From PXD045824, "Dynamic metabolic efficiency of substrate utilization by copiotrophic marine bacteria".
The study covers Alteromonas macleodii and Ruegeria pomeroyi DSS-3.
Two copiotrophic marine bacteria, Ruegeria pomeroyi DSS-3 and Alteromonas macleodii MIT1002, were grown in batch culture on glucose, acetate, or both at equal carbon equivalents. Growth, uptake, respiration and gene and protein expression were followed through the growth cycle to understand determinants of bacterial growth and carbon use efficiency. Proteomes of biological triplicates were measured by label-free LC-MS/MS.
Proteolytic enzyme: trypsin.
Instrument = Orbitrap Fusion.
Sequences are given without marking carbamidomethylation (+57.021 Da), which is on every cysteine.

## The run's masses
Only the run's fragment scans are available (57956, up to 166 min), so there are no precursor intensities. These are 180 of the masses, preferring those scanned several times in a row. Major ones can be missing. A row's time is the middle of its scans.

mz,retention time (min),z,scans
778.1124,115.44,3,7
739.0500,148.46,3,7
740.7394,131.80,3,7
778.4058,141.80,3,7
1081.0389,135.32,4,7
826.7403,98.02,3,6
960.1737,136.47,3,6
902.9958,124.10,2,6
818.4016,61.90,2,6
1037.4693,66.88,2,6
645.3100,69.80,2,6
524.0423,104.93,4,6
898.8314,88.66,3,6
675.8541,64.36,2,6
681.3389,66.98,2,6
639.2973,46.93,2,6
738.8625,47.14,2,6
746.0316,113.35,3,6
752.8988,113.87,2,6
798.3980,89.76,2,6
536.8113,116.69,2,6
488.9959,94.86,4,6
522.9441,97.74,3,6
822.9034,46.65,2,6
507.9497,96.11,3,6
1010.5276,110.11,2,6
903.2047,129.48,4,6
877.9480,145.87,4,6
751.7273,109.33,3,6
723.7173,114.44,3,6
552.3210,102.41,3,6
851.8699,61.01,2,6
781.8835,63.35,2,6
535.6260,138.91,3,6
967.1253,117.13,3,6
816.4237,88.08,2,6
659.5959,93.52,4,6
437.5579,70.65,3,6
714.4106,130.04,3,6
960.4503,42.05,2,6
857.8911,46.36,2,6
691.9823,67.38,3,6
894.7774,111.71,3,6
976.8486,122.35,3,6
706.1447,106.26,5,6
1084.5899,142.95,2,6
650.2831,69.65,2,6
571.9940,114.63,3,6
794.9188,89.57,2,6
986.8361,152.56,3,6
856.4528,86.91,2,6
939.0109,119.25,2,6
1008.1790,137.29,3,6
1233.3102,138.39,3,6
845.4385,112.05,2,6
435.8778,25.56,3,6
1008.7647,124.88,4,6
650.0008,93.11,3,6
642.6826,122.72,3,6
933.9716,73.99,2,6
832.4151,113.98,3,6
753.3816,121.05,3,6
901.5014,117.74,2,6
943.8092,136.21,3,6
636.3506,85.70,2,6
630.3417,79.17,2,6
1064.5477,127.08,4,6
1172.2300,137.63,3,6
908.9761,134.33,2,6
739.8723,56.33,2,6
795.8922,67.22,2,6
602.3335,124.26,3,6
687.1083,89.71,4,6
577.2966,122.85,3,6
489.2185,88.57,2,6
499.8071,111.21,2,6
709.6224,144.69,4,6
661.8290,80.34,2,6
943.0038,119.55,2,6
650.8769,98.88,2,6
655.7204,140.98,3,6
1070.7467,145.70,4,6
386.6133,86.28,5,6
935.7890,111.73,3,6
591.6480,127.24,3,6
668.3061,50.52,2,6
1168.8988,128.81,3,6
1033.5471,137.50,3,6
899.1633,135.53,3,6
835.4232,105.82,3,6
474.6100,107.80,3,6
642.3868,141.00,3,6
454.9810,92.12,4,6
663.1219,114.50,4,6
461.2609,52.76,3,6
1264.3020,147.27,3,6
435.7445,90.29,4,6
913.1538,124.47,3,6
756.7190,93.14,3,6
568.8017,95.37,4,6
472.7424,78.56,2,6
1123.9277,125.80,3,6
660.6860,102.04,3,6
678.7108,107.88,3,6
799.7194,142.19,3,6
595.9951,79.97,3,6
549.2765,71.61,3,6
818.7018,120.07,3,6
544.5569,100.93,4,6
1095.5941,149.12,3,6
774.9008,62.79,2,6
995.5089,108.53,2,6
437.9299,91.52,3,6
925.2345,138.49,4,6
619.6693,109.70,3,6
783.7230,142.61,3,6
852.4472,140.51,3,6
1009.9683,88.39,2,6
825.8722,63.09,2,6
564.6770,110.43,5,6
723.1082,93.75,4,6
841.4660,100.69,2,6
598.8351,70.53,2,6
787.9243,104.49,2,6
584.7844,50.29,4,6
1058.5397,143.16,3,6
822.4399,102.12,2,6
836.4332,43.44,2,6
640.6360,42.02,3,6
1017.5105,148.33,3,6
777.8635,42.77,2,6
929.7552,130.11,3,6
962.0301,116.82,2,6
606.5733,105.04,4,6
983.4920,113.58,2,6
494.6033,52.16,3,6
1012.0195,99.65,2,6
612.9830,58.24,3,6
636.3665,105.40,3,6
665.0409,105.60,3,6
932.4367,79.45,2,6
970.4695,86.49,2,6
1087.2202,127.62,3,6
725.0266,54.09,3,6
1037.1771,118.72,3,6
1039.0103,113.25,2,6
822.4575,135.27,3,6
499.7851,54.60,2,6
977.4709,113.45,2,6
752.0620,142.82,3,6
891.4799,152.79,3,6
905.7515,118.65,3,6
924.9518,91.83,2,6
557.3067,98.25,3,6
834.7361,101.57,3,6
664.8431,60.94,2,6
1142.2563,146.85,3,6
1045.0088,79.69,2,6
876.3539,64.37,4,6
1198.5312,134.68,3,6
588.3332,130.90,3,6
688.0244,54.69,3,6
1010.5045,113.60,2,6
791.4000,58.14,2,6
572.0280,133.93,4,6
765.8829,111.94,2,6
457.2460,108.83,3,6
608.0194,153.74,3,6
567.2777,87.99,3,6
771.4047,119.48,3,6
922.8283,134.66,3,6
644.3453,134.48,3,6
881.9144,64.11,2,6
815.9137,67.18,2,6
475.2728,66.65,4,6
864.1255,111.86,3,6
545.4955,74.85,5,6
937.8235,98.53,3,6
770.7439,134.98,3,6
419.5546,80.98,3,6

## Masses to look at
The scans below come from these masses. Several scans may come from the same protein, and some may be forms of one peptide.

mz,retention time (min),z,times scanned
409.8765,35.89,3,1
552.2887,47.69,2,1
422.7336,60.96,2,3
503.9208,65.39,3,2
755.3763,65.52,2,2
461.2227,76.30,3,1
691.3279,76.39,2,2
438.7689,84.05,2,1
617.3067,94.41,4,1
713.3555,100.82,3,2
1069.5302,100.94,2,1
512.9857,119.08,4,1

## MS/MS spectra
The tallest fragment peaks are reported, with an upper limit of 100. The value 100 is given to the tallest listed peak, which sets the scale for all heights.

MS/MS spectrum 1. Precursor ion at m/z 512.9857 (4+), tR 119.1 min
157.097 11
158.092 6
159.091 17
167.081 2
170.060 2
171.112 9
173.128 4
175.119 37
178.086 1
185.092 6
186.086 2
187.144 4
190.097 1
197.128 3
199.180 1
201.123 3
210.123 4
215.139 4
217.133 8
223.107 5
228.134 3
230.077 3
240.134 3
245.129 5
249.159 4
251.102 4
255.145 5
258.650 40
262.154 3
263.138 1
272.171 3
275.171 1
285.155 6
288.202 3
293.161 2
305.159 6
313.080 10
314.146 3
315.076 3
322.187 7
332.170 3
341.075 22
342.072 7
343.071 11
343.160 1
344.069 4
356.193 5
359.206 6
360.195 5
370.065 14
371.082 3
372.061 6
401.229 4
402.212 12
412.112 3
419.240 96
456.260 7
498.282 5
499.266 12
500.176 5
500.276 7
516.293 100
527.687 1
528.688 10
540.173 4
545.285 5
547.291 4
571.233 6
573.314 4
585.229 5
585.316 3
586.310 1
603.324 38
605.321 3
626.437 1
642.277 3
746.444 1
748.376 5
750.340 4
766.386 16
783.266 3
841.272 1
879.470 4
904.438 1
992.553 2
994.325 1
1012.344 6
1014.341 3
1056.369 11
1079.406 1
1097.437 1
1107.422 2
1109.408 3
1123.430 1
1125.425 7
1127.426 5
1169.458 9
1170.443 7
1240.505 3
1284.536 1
Proposed sequence: unknown

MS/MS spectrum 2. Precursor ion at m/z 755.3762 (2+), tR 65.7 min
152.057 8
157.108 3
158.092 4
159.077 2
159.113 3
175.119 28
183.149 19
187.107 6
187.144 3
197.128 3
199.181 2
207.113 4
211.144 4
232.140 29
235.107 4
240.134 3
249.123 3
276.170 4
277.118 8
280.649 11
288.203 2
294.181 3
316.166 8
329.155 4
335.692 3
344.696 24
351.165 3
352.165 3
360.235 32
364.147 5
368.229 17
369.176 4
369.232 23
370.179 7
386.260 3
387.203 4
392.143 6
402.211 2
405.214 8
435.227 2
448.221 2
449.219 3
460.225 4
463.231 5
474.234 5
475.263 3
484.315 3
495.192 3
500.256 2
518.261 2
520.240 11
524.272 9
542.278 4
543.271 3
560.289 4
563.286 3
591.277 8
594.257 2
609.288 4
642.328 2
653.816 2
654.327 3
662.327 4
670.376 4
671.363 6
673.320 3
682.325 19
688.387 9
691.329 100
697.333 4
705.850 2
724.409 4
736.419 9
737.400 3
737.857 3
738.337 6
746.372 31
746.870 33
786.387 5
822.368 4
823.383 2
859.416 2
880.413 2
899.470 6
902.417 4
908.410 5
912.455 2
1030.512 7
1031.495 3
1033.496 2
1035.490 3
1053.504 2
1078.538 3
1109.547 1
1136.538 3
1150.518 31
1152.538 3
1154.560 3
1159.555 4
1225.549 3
Proposed sequence: VSFEMLDGRDGRK
Match probability: 0.99
Source protein: Cold shock family protein (SPO1275, Q5LTY5)
Fragment assignments:
746.870,p-NH3²⁺
360.235,y3
746.372,p-H2O²⁺
1150.518,b10
344.696,y6²⁺
682.325,b12²⁺
688.387,y6
524.272,y9²⁺
316.166,b3-H2O
1030.512,y9-NH3
671.363,y6-NH3
187.107,b2
899.470,y8-NH3
364.147,int SFE
786.387,y7-NH3
329.155,int DGR
670.376,y6-H2O
822.368,b7
1159.555,y10-NH3
662.327,y11²⁺
697.333,y12-NH3²⁺
495.192,int SFEM
159.113,a2
475.263,y4
673.320,b12-H2O²⁺
335.692,y6-H2O²⁺
1035.490,b9
653.816,y11-NH3²⁺
705.850,y12²⁺
402.211,y7²⁺
594.257,b5

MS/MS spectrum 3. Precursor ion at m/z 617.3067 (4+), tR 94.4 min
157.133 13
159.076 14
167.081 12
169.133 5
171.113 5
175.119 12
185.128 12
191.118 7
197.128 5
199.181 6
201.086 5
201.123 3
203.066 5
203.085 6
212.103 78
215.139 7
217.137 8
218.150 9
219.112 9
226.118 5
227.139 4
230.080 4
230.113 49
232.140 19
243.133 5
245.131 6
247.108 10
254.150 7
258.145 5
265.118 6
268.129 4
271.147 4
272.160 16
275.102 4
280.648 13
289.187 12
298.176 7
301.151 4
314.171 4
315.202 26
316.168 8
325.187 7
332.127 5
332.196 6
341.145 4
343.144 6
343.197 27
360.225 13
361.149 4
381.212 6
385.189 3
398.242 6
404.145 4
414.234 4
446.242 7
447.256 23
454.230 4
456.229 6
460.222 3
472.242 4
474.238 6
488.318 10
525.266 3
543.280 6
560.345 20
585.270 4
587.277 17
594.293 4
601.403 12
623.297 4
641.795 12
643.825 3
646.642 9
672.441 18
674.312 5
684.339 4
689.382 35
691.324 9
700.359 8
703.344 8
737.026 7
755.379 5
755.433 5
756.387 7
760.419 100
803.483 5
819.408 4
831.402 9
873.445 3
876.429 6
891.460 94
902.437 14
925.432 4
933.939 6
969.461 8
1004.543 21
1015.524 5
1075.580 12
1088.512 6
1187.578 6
Proposed sequence: SGLTGLADNQKVSFEMLDGRDGR
Match probability: 0.90
Source protein: Cold shock family protein (SPO1275, Q5LTY5)
Fragment assignments:
232.140,y2
280.648,y5²⁺
175.119,y1
641.795,y11²⁺
691.324,y12²⁺
646.642,y17³⁺
831.402,b16-NH3²⁺
703.344,y19³⁺
969.461,y17²⁺
737.026,y20³⁺
543.280,b11²⁺
876.429,y15²⁺
933.939,y16²⁺
258.145,b3
755.379,y13²⁺
243.133,y4-H2O²⁺
819.408,y14²⁺
925.432,y16-NH3²⁺
684.339,y18³⁺
460.222,y8²⁺
Likely also present: ASALMAELSAAAK (2+, m/z 617.33): b2 159.076, y2 218.150, b3 230.113, y3 289.187, b4 343.197, y4 360.225, y5 447.256, b5 474.238, y7 689.382, y8 760.419, y9 891.460, y10 1004.543, y11 1075.580

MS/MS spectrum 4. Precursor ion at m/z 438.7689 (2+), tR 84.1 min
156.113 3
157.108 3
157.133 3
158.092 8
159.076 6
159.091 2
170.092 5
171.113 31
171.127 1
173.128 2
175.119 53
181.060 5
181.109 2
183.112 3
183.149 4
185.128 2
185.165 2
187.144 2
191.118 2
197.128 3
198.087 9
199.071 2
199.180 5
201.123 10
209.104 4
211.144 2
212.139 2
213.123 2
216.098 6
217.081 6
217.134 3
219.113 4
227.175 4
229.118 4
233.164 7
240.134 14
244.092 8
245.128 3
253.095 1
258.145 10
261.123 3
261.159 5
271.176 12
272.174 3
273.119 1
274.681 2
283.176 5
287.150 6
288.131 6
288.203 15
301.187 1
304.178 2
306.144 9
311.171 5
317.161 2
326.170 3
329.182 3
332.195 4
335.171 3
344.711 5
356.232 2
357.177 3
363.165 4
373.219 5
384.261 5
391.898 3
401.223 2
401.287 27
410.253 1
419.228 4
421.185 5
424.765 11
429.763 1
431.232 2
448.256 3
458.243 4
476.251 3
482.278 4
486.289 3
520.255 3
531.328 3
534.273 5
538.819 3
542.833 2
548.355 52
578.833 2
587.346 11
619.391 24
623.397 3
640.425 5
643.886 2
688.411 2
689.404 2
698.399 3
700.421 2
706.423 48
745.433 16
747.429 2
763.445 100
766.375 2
Proposed sequence: LGSAFLLR
Match probability: 0.99
Source protein: Transcriptional regulator, IclR family (SPOA0143, Q5LL84)
Fragment assignments:
763.445,y7
175.119,y1
548.355,y4
706.423,y6
171.113,b2
401.287,y3
619.391,y5
745.433,y7-H2O
288.203,y2
240.134,b3-H2O
271.176,y2-NH3
258.145,b3
198.087,int GSA-H2O
306.144,int SAF
158.092,y1-NH3
233.164,int FL-CO
159.076,int SA
288.131,int SAF-H2O
216.098,int GSA
384.261,y3-NH3
199.180,int LL-CO
373.219,y7-H2O²⁺
261.159,int FL
344.711,y6-H2O²⁺
311.171,b4-H2O
227.175,int LL
219.113,int AF
332.195,int AFL
458.243,b5-H2O
363.165,int GSAF
419.228,int SAFL
448.256,a5
476.251,b5
531.328,y4-NH3
329.182,b4
157.108,y1-H2O
191.118,int AF-CO
274.681,y4²⁺
688.411,y6-H2O
689.404,y6-NH3
429.763,p-H2O²⁺
301.187,a4

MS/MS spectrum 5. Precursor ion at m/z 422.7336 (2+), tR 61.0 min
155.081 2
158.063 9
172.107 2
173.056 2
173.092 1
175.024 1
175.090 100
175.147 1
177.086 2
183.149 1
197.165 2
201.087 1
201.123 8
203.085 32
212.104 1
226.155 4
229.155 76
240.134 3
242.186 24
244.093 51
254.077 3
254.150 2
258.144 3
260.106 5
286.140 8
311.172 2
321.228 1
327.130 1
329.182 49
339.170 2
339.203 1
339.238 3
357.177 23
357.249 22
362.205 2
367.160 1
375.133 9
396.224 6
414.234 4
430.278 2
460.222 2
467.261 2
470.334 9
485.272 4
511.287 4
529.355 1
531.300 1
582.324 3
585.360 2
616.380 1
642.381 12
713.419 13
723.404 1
Proposed sequence: MAGDIKPL
Match probability: 0.99
Source protein: Cold shock family protein (SPO1275, Q5LTY5)
Fragment assignments:
175.090,a2
229.155,y2
244.093,int AGD
203.085,b2
242.186,int IK
357.177,int AGDI
357.249,y3
713.419,y7
642.381,y6
470.334,y4
375.133,b4
286.140,int GDI
260.106,b3
226.155,int KP
414.234,int GDIK
339.238,y3-H2O
585.360,y5
173.056,int GD

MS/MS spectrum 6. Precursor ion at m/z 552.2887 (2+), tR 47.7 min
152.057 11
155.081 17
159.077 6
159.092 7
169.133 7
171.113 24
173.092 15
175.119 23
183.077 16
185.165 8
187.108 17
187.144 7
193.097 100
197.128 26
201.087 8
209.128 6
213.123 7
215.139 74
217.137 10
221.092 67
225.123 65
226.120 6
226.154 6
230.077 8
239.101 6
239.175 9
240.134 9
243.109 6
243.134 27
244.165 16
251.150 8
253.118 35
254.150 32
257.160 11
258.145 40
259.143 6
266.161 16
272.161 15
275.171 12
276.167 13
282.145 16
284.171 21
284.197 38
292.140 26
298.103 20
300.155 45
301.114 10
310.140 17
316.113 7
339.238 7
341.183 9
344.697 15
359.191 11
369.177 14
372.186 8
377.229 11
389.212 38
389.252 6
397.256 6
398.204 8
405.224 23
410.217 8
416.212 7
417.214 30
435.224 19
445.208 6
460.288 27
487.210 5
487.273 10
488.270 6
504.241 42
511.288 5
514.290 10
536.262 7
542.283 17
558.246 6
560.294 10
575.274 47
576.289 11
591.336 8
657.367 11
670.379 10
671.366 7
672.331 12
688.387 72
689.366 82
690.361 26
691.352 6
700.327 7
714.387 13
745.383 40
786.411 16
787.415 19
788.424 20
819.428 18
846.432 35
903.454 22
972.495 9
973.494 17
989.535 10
Proposed sequence: SGLTGLADNQK
Match probability: 0.99
Source protein: Cold shock family protein (SPO1275, Q5LTY5)
Fragment assignments:
575.274,y5
504.241,y4
745.383,y7
258.145,b3
389.212,y3
846.432,y8
275.171,y2
359.191,b4
257.160,y2-H2O
341.183,b4-H2O
240.134,b3-H2O
372.186,y3-NH3
398.204,b5-H2O
416.212,b5
558.246,y5-NH3
487.210,y4-NH3
511.288,b6-H2O
Likely also present: IGIMPGHIHK (2+, m/z 551.81): b2 171.113, y2 284.171, b3 284.197, y3 397.256, y5 591.336, y6 688.387, y7 819.428, y9 989.535

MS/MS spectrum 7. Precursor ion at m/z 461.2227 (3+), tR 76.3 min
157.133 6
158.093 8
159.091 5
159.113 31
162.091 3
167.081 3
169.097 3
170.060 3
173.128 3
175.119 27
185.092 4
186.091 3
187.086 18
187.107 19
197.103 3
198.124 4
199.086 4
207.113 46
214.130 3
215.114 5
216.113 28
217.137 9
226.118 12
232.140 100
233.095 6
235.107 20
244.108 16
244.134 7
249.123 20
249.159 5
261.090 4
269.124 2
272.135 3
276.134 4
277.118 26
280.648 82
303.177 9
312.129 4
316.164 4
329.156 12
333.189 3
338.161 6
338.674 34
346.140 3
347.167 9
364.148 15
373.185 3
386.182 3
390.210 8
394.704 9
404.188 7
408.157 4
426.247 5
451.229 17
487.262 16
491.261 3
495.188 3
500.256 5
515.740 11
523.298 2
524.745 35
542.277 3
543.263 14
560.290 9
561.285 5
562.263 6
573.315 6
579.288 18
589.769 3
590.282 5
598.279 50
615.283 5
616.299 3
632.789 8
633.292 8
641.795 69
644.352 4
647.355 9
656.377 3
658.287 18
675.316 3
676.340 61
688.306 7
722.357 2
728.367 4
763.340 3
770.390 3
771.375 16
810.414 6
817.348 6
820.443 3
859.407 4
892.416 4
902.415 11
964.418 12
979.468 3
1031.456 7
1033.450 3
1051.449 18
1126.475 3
Relative to scan 2, the neutral mass is about 128.09 Da lighter. The peaks in common include that scan's b2. Shifted by that mass, divided by the ion's charge: scan 2's y3 to 232.140 (y2 here), y4 to 347.167 (y3 here), y6 to 560.290 (y5 here), y6²⁺ to 280.648 (y5²⁺ here), y7²⁺ to 338.161 (y6²⁺ here).
Proposed sequence: VSFEMLDGRDGR
Match probability: 0.99
Source protein: Cold shock family protein (SPO1275, Q5LTY5)
Fragment assignments:
232.140,y2
280.648,y5²⁺
641.795,y11²⁺
598.279,y10²⁺
207.113,int SF-CO
524.745,y9²⁺
159.113,a2
175.119,y1
277.118,int FE
249.123,int FE-CO
235.107,int SF
187.107,b2
658.287,y6-NH3
771.375,y7-NH3
364.148,int SFE
543.263,y5-NH3
329.156,y3-H2O
902.415,y8-NH3
515.740,y9-H2O²⁺
347.167,y3
560.290,y5
394.704,y7²⁺
633.292,y11-H2O²⁺ 13C
158.093,y1-NH3
632.789,y11-H2O²⁺
1031.456,y9-NH3
233.095,int EM-CO
338.161,y6²⁺
215.114,y2-NH3
408.157,int FEM
261.090,int EM
316.164,b3-H2O
770.390,y7-H2O
675.316,y6
542.277,y5-H2O
272.135,y5-NH3²⁺
169.097,b2-H2O
346.140,int SFE-H2O
495.188,int SFEM
589.769,y10-NH3²⁺
214.130,y2-H2O

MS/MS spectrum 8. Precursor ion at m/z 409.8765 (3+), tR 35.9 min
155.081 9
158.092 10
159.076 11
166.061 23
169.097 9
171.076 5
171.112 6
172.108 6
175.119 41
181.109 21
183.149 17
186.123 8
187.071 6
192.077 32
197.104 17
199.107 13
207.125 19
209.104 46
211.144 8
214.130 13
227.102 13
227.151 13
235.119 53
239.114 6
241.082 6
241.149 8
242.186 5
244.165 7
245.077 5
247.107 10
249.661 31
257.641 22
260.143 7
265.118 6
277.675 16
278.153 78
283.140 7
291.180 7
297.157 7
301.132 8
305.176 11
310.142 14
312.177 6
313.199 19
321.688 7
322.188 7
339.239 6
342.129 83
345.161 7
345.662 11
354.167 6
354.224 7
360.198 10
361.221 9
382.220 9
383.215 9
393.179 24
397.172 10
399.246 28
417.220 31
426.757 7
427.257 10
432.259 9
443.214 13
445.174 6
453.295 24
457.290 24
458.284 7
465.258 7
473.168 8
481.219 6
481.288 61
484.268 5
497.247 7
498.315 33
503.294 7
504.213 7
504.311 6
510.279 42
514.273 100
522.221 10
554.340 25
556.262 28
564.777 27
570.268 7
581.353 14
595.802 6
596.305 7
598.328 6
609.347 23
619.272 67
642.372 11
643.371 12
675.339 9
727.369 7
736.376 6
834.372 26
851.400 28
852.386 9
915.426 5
Proposed sequence: VGRPAQPEDMK
Match probability: 0.99
Source protein: Transcriptional regulator, LysR family (SPO2171, Q5LRF7)
Fragment assignments:
342.129,int PED
278.153,y2
619.272,y5
481.288,b5
556.262,y10-NH3²⁺
564.777,y10²⁺
393.179,y3
453.295,a5
609.347,b6
313.199,b3
581.353,a6
310.142,y5²⁺
305.176,b6²⁺
522.221,y4
382.220,int GRPA
301.132,y5-H2O²⁺
473.168,int PEDM
241.149,b5²⁺
297.157,int PAQ
260.143,y2-H2O
504.213,y4-H2O
915.426,y8

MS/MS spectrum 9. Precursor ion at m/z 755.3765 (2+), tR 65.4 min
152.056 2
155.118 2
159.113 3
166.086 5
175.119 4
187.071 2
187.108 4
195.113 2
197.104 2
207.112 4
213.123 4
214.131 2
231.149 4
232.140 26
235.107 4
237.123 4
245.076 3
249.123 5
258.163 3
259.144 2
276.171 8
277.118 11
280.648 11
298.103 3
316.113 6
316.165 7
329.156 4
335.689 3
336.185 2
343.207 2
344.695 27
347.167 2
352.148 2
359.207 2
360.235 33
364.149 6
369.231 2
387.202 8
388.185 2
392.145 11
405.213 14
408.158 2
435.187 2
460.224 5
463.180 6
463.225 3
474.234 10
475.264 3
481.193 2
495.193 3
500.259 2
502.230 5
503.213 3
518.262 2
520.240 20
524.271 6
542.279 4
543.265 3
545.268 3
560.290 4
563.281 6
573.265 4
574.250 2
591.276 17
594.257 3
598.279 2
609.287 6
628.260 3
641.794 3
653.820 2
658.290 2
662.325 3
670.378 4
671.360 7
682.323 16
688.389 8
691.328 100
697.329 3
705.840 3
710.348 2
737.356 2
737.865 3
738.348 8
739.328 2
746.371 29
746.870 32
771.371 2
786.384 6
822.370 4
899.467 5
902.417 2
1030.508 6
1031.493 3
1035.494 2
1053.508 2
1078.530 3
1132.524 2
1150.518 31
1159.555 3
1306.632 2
The same precursor as scan 2 and at about the same time. Recurring here: scan 2's b12²⁺, y3, y4, y6, y6²⁺, y9²⁺, y11²⁺ and y12²⁺.
Proposed sequence: VSFEMLDGRDGRK
Match probability: 0.99
Source protein: Cold shock family protein (SPO1275, Q5LTY5)
Fragment assignments:
360.235,y3
746.870,p-NH3²⁺
1150.518,b10
746.371,p-H2O²⁺
344.695,y6²⁺
682.323,b12²⁺
688.389,y6
671.360,y6-NH3
316.165,b3-H2O
786.384,y7-NH3
524.271,y9²⁺
1030.508,y9-NH3
364.149,int SFE
899.467,y8-NH3
329.156,int DGR
187.108,b2
670.378,y6-H2O
822.370,b7
662.325,y11²⁺
159.113,a2
594.257,b5
475.264,y4
1159.555,y10-NH3
335.689,y6-H2O²⁺
495.193,int SFEM
705.840,y12²⁺
697.329,y12-NH3²⁺
1035.494,b9
408.158,int FEM
653.820,y11-NH3²⁺
343.207,y3-NH3
336.185,y6-NH3²⁺
1306.632,y11-NH3

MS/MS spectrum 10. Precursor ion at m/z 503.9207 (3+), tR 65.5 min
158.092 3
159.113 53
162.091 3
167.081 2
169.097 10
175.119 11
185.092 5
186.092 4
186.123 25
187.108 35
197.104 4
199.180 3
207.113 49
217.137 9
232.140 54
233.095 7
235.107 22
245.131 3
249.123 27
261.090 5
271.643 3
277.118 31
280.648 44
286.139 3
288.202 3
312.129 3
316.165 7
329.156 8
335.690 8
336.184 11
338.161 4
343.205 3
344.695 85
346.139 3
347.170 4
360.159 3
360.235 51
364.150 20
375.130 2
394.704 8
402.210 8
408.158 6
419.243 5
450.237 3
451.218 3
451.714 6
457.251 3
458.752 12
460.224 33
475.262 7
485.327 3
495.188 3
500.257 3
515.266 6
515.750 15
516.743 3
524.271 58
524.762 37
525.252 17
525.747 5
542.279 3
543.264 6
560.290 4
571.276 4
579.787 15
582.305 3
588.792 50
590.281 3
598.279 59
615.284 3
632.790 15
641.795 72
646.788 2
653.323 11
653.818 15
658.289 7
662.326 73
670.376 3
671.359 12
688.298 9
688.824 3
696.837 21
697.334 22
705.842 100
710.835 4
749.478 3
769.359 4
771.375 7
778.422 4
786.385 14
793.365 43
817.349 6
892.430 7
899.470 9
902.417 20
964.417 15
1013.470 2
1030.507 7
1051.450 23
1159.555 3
Same neutral mass as scan 9, in a different charge state and at about the same time. The peaks in common include that scan's b2, y3, y4, y6²⁺, y9²⁺, y11²⁺ and y12²⁺.
Proposed sequence: VSFEMLDGRDGRK
Match probability: 0.99
Source protein: Cold shock family protein (SPO1275, Q5LTY5)
Fragment assignments:
705.842,y12²⁺
344.695,y6²⁺
662.326,y11²⁺
524.271,y9²⁺
159.113,a2
360.235,y3
588.792,y10²⁺
207.113,int SF-CO
187.108,b2
277.118,int FE
249.123,int FE-CO
235.107,int SF
697.334,y12-NH3²⁺
696.837,y12-H2O²⁺
364.150,int SFE
579.787,y10-H2O²⁺
653.818,y11-NH3²⁺
786.385,y7-NH3
458.752,y8²⁺
671.359,y6-NH3
653.323,y11-H2O²⁺
336.184,y6-NH3²⁺
169.097,b2-H2O
217.137,int ML-CO
899.470,y8-NH3
402.210,y7²⁺
329.156,int DGR
335.690,y6-H2O²⁺
1030.507,y9-NH3
475.262,y4
233.095,int EM-CO
316.165,b3-H2O
408.158,int FEM
515.266,y9-H2O²⁺
261.090,int EM
286.139,int LDG
495.188,int SFEM
457.251,y4-H2O
360.159,int MLD
343.205,y3-NH3
1159.555,y10-NH3
245.131,int ML
346.139,int SFE-H2O
450.237,y8-NH3²⁺
670.376,y6-H2O

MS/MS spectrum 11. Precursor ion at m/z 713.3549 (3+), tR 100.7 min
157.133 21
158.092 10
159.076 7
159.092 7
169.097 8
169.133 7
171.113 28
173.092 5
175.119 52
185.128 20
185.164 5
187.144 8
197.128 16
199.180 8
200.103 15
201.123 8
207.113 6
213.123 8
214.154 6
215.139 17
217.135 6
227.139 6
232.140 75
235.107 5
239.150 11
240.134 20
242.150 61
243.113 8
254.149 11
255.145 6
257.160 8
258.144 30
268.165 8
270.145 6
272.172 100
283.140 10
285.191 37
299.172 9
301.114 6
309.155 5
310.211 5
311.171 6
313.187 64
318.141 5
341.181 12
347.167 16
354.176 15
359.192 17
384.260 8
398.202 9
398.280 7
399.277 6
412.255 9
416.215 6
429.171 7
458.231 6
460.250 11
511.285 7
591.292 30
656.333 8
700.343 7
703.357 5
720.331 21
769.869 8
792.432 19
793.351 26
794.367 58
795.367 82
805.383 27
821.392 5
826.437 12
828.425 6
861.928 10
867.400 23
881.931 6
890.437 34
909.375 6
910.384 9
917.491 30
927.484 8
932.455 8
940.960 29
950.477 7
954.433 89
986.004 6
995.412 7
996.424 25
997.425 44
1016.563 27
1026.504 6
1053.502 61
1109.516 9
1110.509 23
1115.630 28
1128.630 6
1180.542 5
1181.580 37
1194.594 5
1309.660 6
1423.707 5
Against scan 3, the neutral mass is about 328.15 Da lighter. The peaks in common include that scan's b3, y1 and y2. Shifted by that mass, divided by the ion's charge: scan 3's y16²⁺ to 769.869 (y13²⁺ here), y17²⁺ to 805.383 (y14²⁺ here).
Proposed sequence: SGLTGLADNQKVSFEMLDGR
Match probability: 0.99
Source protein: Cold shock family protein (SPO1275, Q5LTY5)
Fragment assignments:
954.433,y8
232.140,y2
1053.502,y9
242.150,int GLA
175.119,y1
890.437,y16²⁺
258.144,b3
591.292,y5
940.960,y17²⁺
805.383,y14²⁺
867.400,y7
720.331,y6
240.134,b3-H2O
359.192,b4
347.167,y3
341.181,b4-H2O
460.250,y4
158.092,y1-NH3
861.928,y15²⁺
398.202,b5-H2O
932.455,y17-NH3²⁺
769.869,y13²⁺
429.171,int ADNQ
511.285,b6-H2O
416.215,b5
1309.660,y11
881.931,y16-NH3²⁺
301.114,int ADN
1423.707,y12

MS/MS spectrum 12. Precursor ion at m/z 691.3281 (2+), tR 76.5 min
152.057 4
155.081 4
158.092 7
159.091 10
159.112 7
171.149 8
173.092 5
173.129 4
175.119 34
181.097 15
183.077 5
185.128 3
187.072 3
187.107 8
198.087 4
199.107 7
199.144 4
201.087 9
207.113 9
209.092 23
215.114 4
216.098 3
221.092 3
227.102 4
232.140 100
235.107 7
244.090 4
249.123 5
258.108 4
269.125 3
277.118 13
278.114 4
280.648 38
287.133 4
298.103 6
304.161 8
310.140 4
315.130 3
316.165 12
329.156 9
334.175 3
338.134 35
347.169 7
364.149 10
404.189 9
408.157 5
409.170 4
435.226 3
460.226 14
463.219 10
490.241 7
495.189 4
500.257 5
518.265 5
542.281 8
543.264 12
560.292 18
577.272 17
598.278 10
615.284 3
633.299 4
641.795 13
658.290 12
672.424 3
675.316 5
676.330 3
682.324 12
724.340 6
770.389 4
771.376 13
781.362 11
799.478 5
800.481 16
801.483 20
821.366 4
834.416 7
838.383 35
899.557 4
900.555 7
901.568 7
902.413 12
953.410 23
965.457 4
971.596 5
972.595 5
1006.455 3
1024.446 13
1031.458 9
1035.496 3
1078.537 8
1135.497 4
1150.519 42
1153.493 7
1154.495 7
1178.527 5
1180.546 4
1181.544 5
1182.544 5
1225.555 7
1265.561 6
The same neutral mass as scan 7, in a different charge state and at about the same time. The peaks in common include that scan's b2, y1, y2, y3, y5, y6, y10²⁺ and y11²⁺.
Proposed sequence: VSFEMLDGRDGR
Match probability: 0.99
Source protein: Cold shock family protein (SPO1275, Q5LTY5)
Fragment assignments:
232.140,y2
1150.519,b10
175.119,y1
560.292,y5
460.226,y8²⁺
771.376,y7-NH3
641.795,y11²⁺
277.118,int FE
316.165,b3-H2O
682.324,p-H2O²⁺
543.264,y5-NH3
658.290,y6-NH3
902.413,y8-NH3
598.278,y10²⁺
364.149,int SFE
463.219,b4
329.156,y3-H2O
207.113,int SF-CO
1031.458,y9-NH3
187.107,b2
542.281,y5-H2O
235.107,int SF
347.169,y3
159.112,a2
158.092,y1-NH3
1265.561,y11-NH3
1178.527,y10-NH3
675.316,y6
249.123,int FE-CO
408.157,int FEM
215.114,y2-NH3
770.389,y7-H2O
495.189,int SFEM
334.175,b3
435.226,a4
1035.496,b9
Likely also present: EPEADGGFSWER (2+, m/z 690.30): b2 227.102, y2 304.161, y3 490.241, y4 577.272, y5 724.340, y6 781.362, y7 838.383, y8 953.410, y9 1024.446, y10 1153.493

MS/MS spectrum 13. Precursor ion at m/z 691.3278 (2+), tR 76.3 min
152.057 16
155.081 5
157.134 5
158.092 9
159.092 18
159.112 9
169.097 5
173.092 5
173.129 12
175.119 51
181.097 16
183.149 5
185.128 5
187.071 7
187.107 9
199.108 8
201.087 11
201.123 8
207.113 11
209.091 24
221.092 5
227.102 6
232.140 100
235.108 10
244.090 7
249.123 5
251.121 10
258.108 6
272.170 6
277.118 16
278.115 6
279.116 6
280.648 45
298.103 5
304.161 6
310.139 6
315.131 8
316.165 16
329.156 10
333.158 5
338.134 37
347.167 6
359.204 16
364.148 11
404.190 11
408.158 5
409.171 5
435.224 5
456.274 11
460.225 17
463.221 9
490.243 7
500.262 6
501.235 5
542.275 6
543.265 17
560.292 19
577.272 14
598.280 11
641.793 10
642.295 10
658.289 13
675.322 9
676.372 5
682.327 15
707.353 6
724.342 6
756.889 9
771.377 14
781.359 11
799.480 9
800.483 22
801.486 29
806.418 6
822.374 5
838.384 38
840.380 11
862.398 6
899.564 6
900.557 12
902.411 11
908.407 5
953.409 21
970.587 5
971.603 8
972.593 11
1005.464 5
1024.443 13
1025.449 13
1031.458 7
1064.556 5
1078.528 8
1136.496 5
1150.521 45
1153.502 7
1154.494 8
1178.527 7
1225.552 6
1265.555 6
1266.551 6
Same precursor as scan 12 and at about the same time. Shared peaks include scan 12's y1, y2, y3, y5, y6, y8²⁺, y10²⁺ and y11²⁺.
Proposed sequence: VSFEMLDGRDGR
Match probability: 0.99
Source protein: Cold shock family protein (SPO1275, Q5LTY5)
Fragment assignments:
232.140,y2
175.119,y1
1150.521,b10
560.292,y5
543.265,y5-NH3
460.225,y8²⁺
316.165,b3-H2O
682.327,p-H2O²⁺
771.377,y7-NH3
658.289,y6-NH3
902.411,y8-NH3
364.148,int SFE
598.280,y10²⁺
642.295,y11²⁺ 13C
329.156,y3-H2O
641.793,y11²⁺
187.107,b2
463.221,b4
675.322,y6
159.112,a2
158.092,y1-NH3
1031.458,y9-NH3
1178.527,y10-NH3
1266.551,y11-NH3 13C
542.275,y5-H2O
347.167,y3
707.353,b6
1265.555,y11-NH3
435.224,a4
408.158,int FEM
169.097,b2-H2O
822.374,b7
Likely also present: EPEADGGFSWER (2+, m/z 690.30): b2 227.102, y2 304.161, y3 490.243, y4 577.272, y5 724.342, y6 781.359, y7 838.384, y8 953.409, y9 1024.443

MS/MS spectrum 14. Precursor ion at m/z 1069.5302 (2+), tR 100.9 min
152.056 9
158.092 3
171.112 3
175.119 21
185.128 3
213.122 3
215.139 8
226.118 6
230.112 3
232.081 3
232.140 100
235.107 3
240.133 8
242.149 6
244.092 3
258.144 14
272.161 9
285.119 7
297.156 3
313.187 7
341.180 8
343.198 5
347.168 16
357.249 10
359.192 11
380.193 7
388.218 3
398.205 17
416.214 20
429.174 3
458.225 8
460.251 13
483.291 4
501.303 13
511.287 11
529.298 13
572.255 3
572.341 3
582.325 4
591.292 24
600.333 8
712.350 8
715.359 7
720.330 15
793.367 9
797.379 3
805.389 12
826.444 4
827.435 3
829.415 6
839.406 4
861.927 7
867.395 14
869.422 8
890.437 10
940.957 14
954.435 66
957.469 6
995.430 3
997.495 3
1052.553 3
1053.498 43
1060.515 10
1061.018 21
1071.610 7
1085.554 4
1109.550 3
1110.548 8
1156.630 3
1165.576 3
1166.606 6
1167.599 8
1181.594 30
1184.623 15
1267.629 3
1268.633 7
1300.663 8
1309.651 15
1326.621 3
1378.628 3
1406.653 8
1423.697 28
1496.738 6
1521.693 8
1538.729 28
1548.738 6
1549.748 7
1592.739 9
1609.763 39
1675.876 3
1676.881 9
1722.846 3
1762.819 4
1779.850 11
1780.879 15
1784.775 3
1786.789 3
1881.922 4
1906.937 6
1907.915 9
The same neutral mass as scan 11, at another charge and at about the same time. The peaks in common include that scan's y8, y9, y11, y12, y14²⁺, y15²⁺, y16²⁺ and y17²⁺.
Proposed sequence: SGLTGLADNQKVSFEMLDGR
Match probability: 0.99
Source protein: Cold shock family protein (SPO1275, Q5LTY5)
Fragment assignments:
232.140,y2
954.435,y8
1053.498,y9
1609.763,y14
1181.594,y10
1538.729,y13
1423.697,y12
591.292,y5
1061.018,p-NH3²⁺
175.119,y1
416.214,b5
398.205,b5-H2O
347.168,y3
720.330,y6
1309.651,y11
1184.623,b12
940.957,y17²⁺
258.144,b3
867.395,y7
529.298,b6
460.251,y4
501.303,a6
805.389,y14²⁺
511.287,b6-H2O
1779.850,y16
359.192,b4
890.437,y16²⁺
1060.515,p-H2O²⁺
1592.739,y14-NH3
272.161,int GLT
341.180,b4-H2O
1521.693,y13-NH3
712.350,y12²⁺
1167.599,b12-NH3
1406.653,y12-NH3
240.133,b3-H2O
215.139,int LT
600.333,b7
861.927,y15²⁺
715.359,b8
242.149,int GLA
1906.937,b18
1166.606,b12-H2O
829.415,b9
957.469,b10
343.198,int TGLA
582.325,b7-H2O
1085.554,b11
1762.819,y16-NH3
158.092,y1-NH3
185.128,int LA
1722.846,y15
997.495,y18²⁺
572.341,a7
235.107,int SF
1156.630,a12
429.174,int ADNQ
171.112,int GL
388.218,a5

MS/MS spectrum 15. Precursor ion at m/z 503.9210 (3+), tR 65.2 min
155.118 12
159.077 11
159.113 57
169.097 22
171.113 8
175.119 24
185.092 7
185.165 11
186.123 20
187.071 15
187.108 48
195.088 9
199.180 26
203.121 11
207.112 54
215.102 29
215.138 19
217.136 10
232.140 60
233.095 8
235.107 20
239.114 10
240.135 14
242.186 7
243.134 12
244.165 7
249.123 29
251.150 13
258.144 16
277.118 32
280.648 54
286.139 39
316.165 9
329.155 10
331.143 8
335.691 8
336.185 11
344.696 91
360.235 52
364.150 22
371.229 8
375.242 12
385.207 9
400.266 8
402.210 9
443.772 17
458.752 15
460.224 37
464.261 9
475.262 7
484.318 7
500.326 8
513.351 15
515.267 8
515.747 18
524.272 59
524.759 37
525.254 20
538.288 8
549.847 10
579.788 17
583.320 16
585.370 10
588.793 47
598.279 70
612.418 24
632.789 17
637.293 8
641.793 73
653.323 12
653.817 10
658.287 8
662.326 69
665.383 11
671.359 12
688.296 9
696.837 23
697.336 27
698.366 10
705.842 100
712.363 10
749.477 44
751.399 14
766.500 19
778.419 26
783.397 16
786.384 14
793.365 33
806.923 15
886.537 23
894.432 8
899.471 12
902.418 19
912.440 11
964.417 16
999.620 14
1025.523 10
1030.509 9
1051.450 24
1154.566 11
The same precursor as scan 10 and at about the same time. The peaks in common include that scan's y4, y6²⁺, y7²⁺, y8²⁺, y9²⁺, y10²⁺, y11²⁺ and y12²⁺.
Proposed sequence: VSFEMLDGRDGRK
Match probability: 0.99
Source protein: Cold shock family protein (SPO1275, Q5LTY5)
Fragment assignments:
705.842,y12²⁺
344.696,y6²⁺
662.326,y11²⁺
524.272,y9²⁺
159.113,a2
360.235,y3
187.108,b2
588.793,y10²⁺
286.139,int LDG
697.336,y12-NH3²⁺
696.837,y12-H2O²⁺
364.150,int SFE
169.097,b2-H2O
579.788,y10-H2O²⁺
458.752,y8²⁺
786.384,y7-NH3
671.359,y6-NH3
899.471,y8-NH3
653.323,y11-H2O²⁺
336.185,y6-NH3²⁺
653.817,y11-NH3²⁺
329.155,int DGR
402.210,y7²⁺
1030.509,y9-NH3
316.165,b3-H2O
335.691,y6-H2O²⁺
515.267,y9-H2O²⁺
475.262,y4

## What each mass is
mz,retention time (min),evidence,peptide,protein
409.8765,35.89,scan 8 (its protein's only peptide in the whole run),VGRPAQPEDMK,"Transcriptional regulator, LysR family (Q5LRF7) (rests on one peptide)"
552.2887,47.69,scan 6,SGLTGLADNQK,Cold shock family protein (Q5LTY5)
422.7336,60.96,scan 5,MAGDIKPL,Cold shock family protein (Q5LTY5)
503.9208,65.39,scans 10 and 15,VSFEMLDGRDGRK,Cold shock family protein (Q5LTY5)
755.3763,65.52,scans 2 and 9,VSFEMLDGRDGRK,Cold shock family protein (Q5LTY5)
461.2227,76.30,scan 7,VSFEMLDGRDGR,Cold shock family protein (Q5LTY5)
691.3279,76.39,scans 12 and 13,VSFEMLDGRDGR,Cold shock family protein (Q5LTY5)
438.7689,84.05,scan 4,LGSAFLLR,"Transcriptional regulator, IclR family (Q5LL84)"
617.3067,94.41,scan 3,SGLTGLADNQKVSFEMLDGRDGR,Cold shock family protein (Q5LTY5)
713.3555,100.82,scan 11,SGLTGLADNQKVSFEMLDGR,Cold shock family protein (Q5LTY5)
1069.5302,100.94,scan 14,SGLTGLADNQKVSFEMLDGR,Cold shock family protein (Q5LTY5)
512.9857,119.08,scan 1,not assigned,-

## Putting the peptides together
- Scans 2, 3, 5, 6, 7, 9, 10, 11, 12, 13, 14 and 15: 6 peptides of Cold shock family protein (SPO1275, Q5LTY5). These scans cover residues 37-68 of its 68 residues.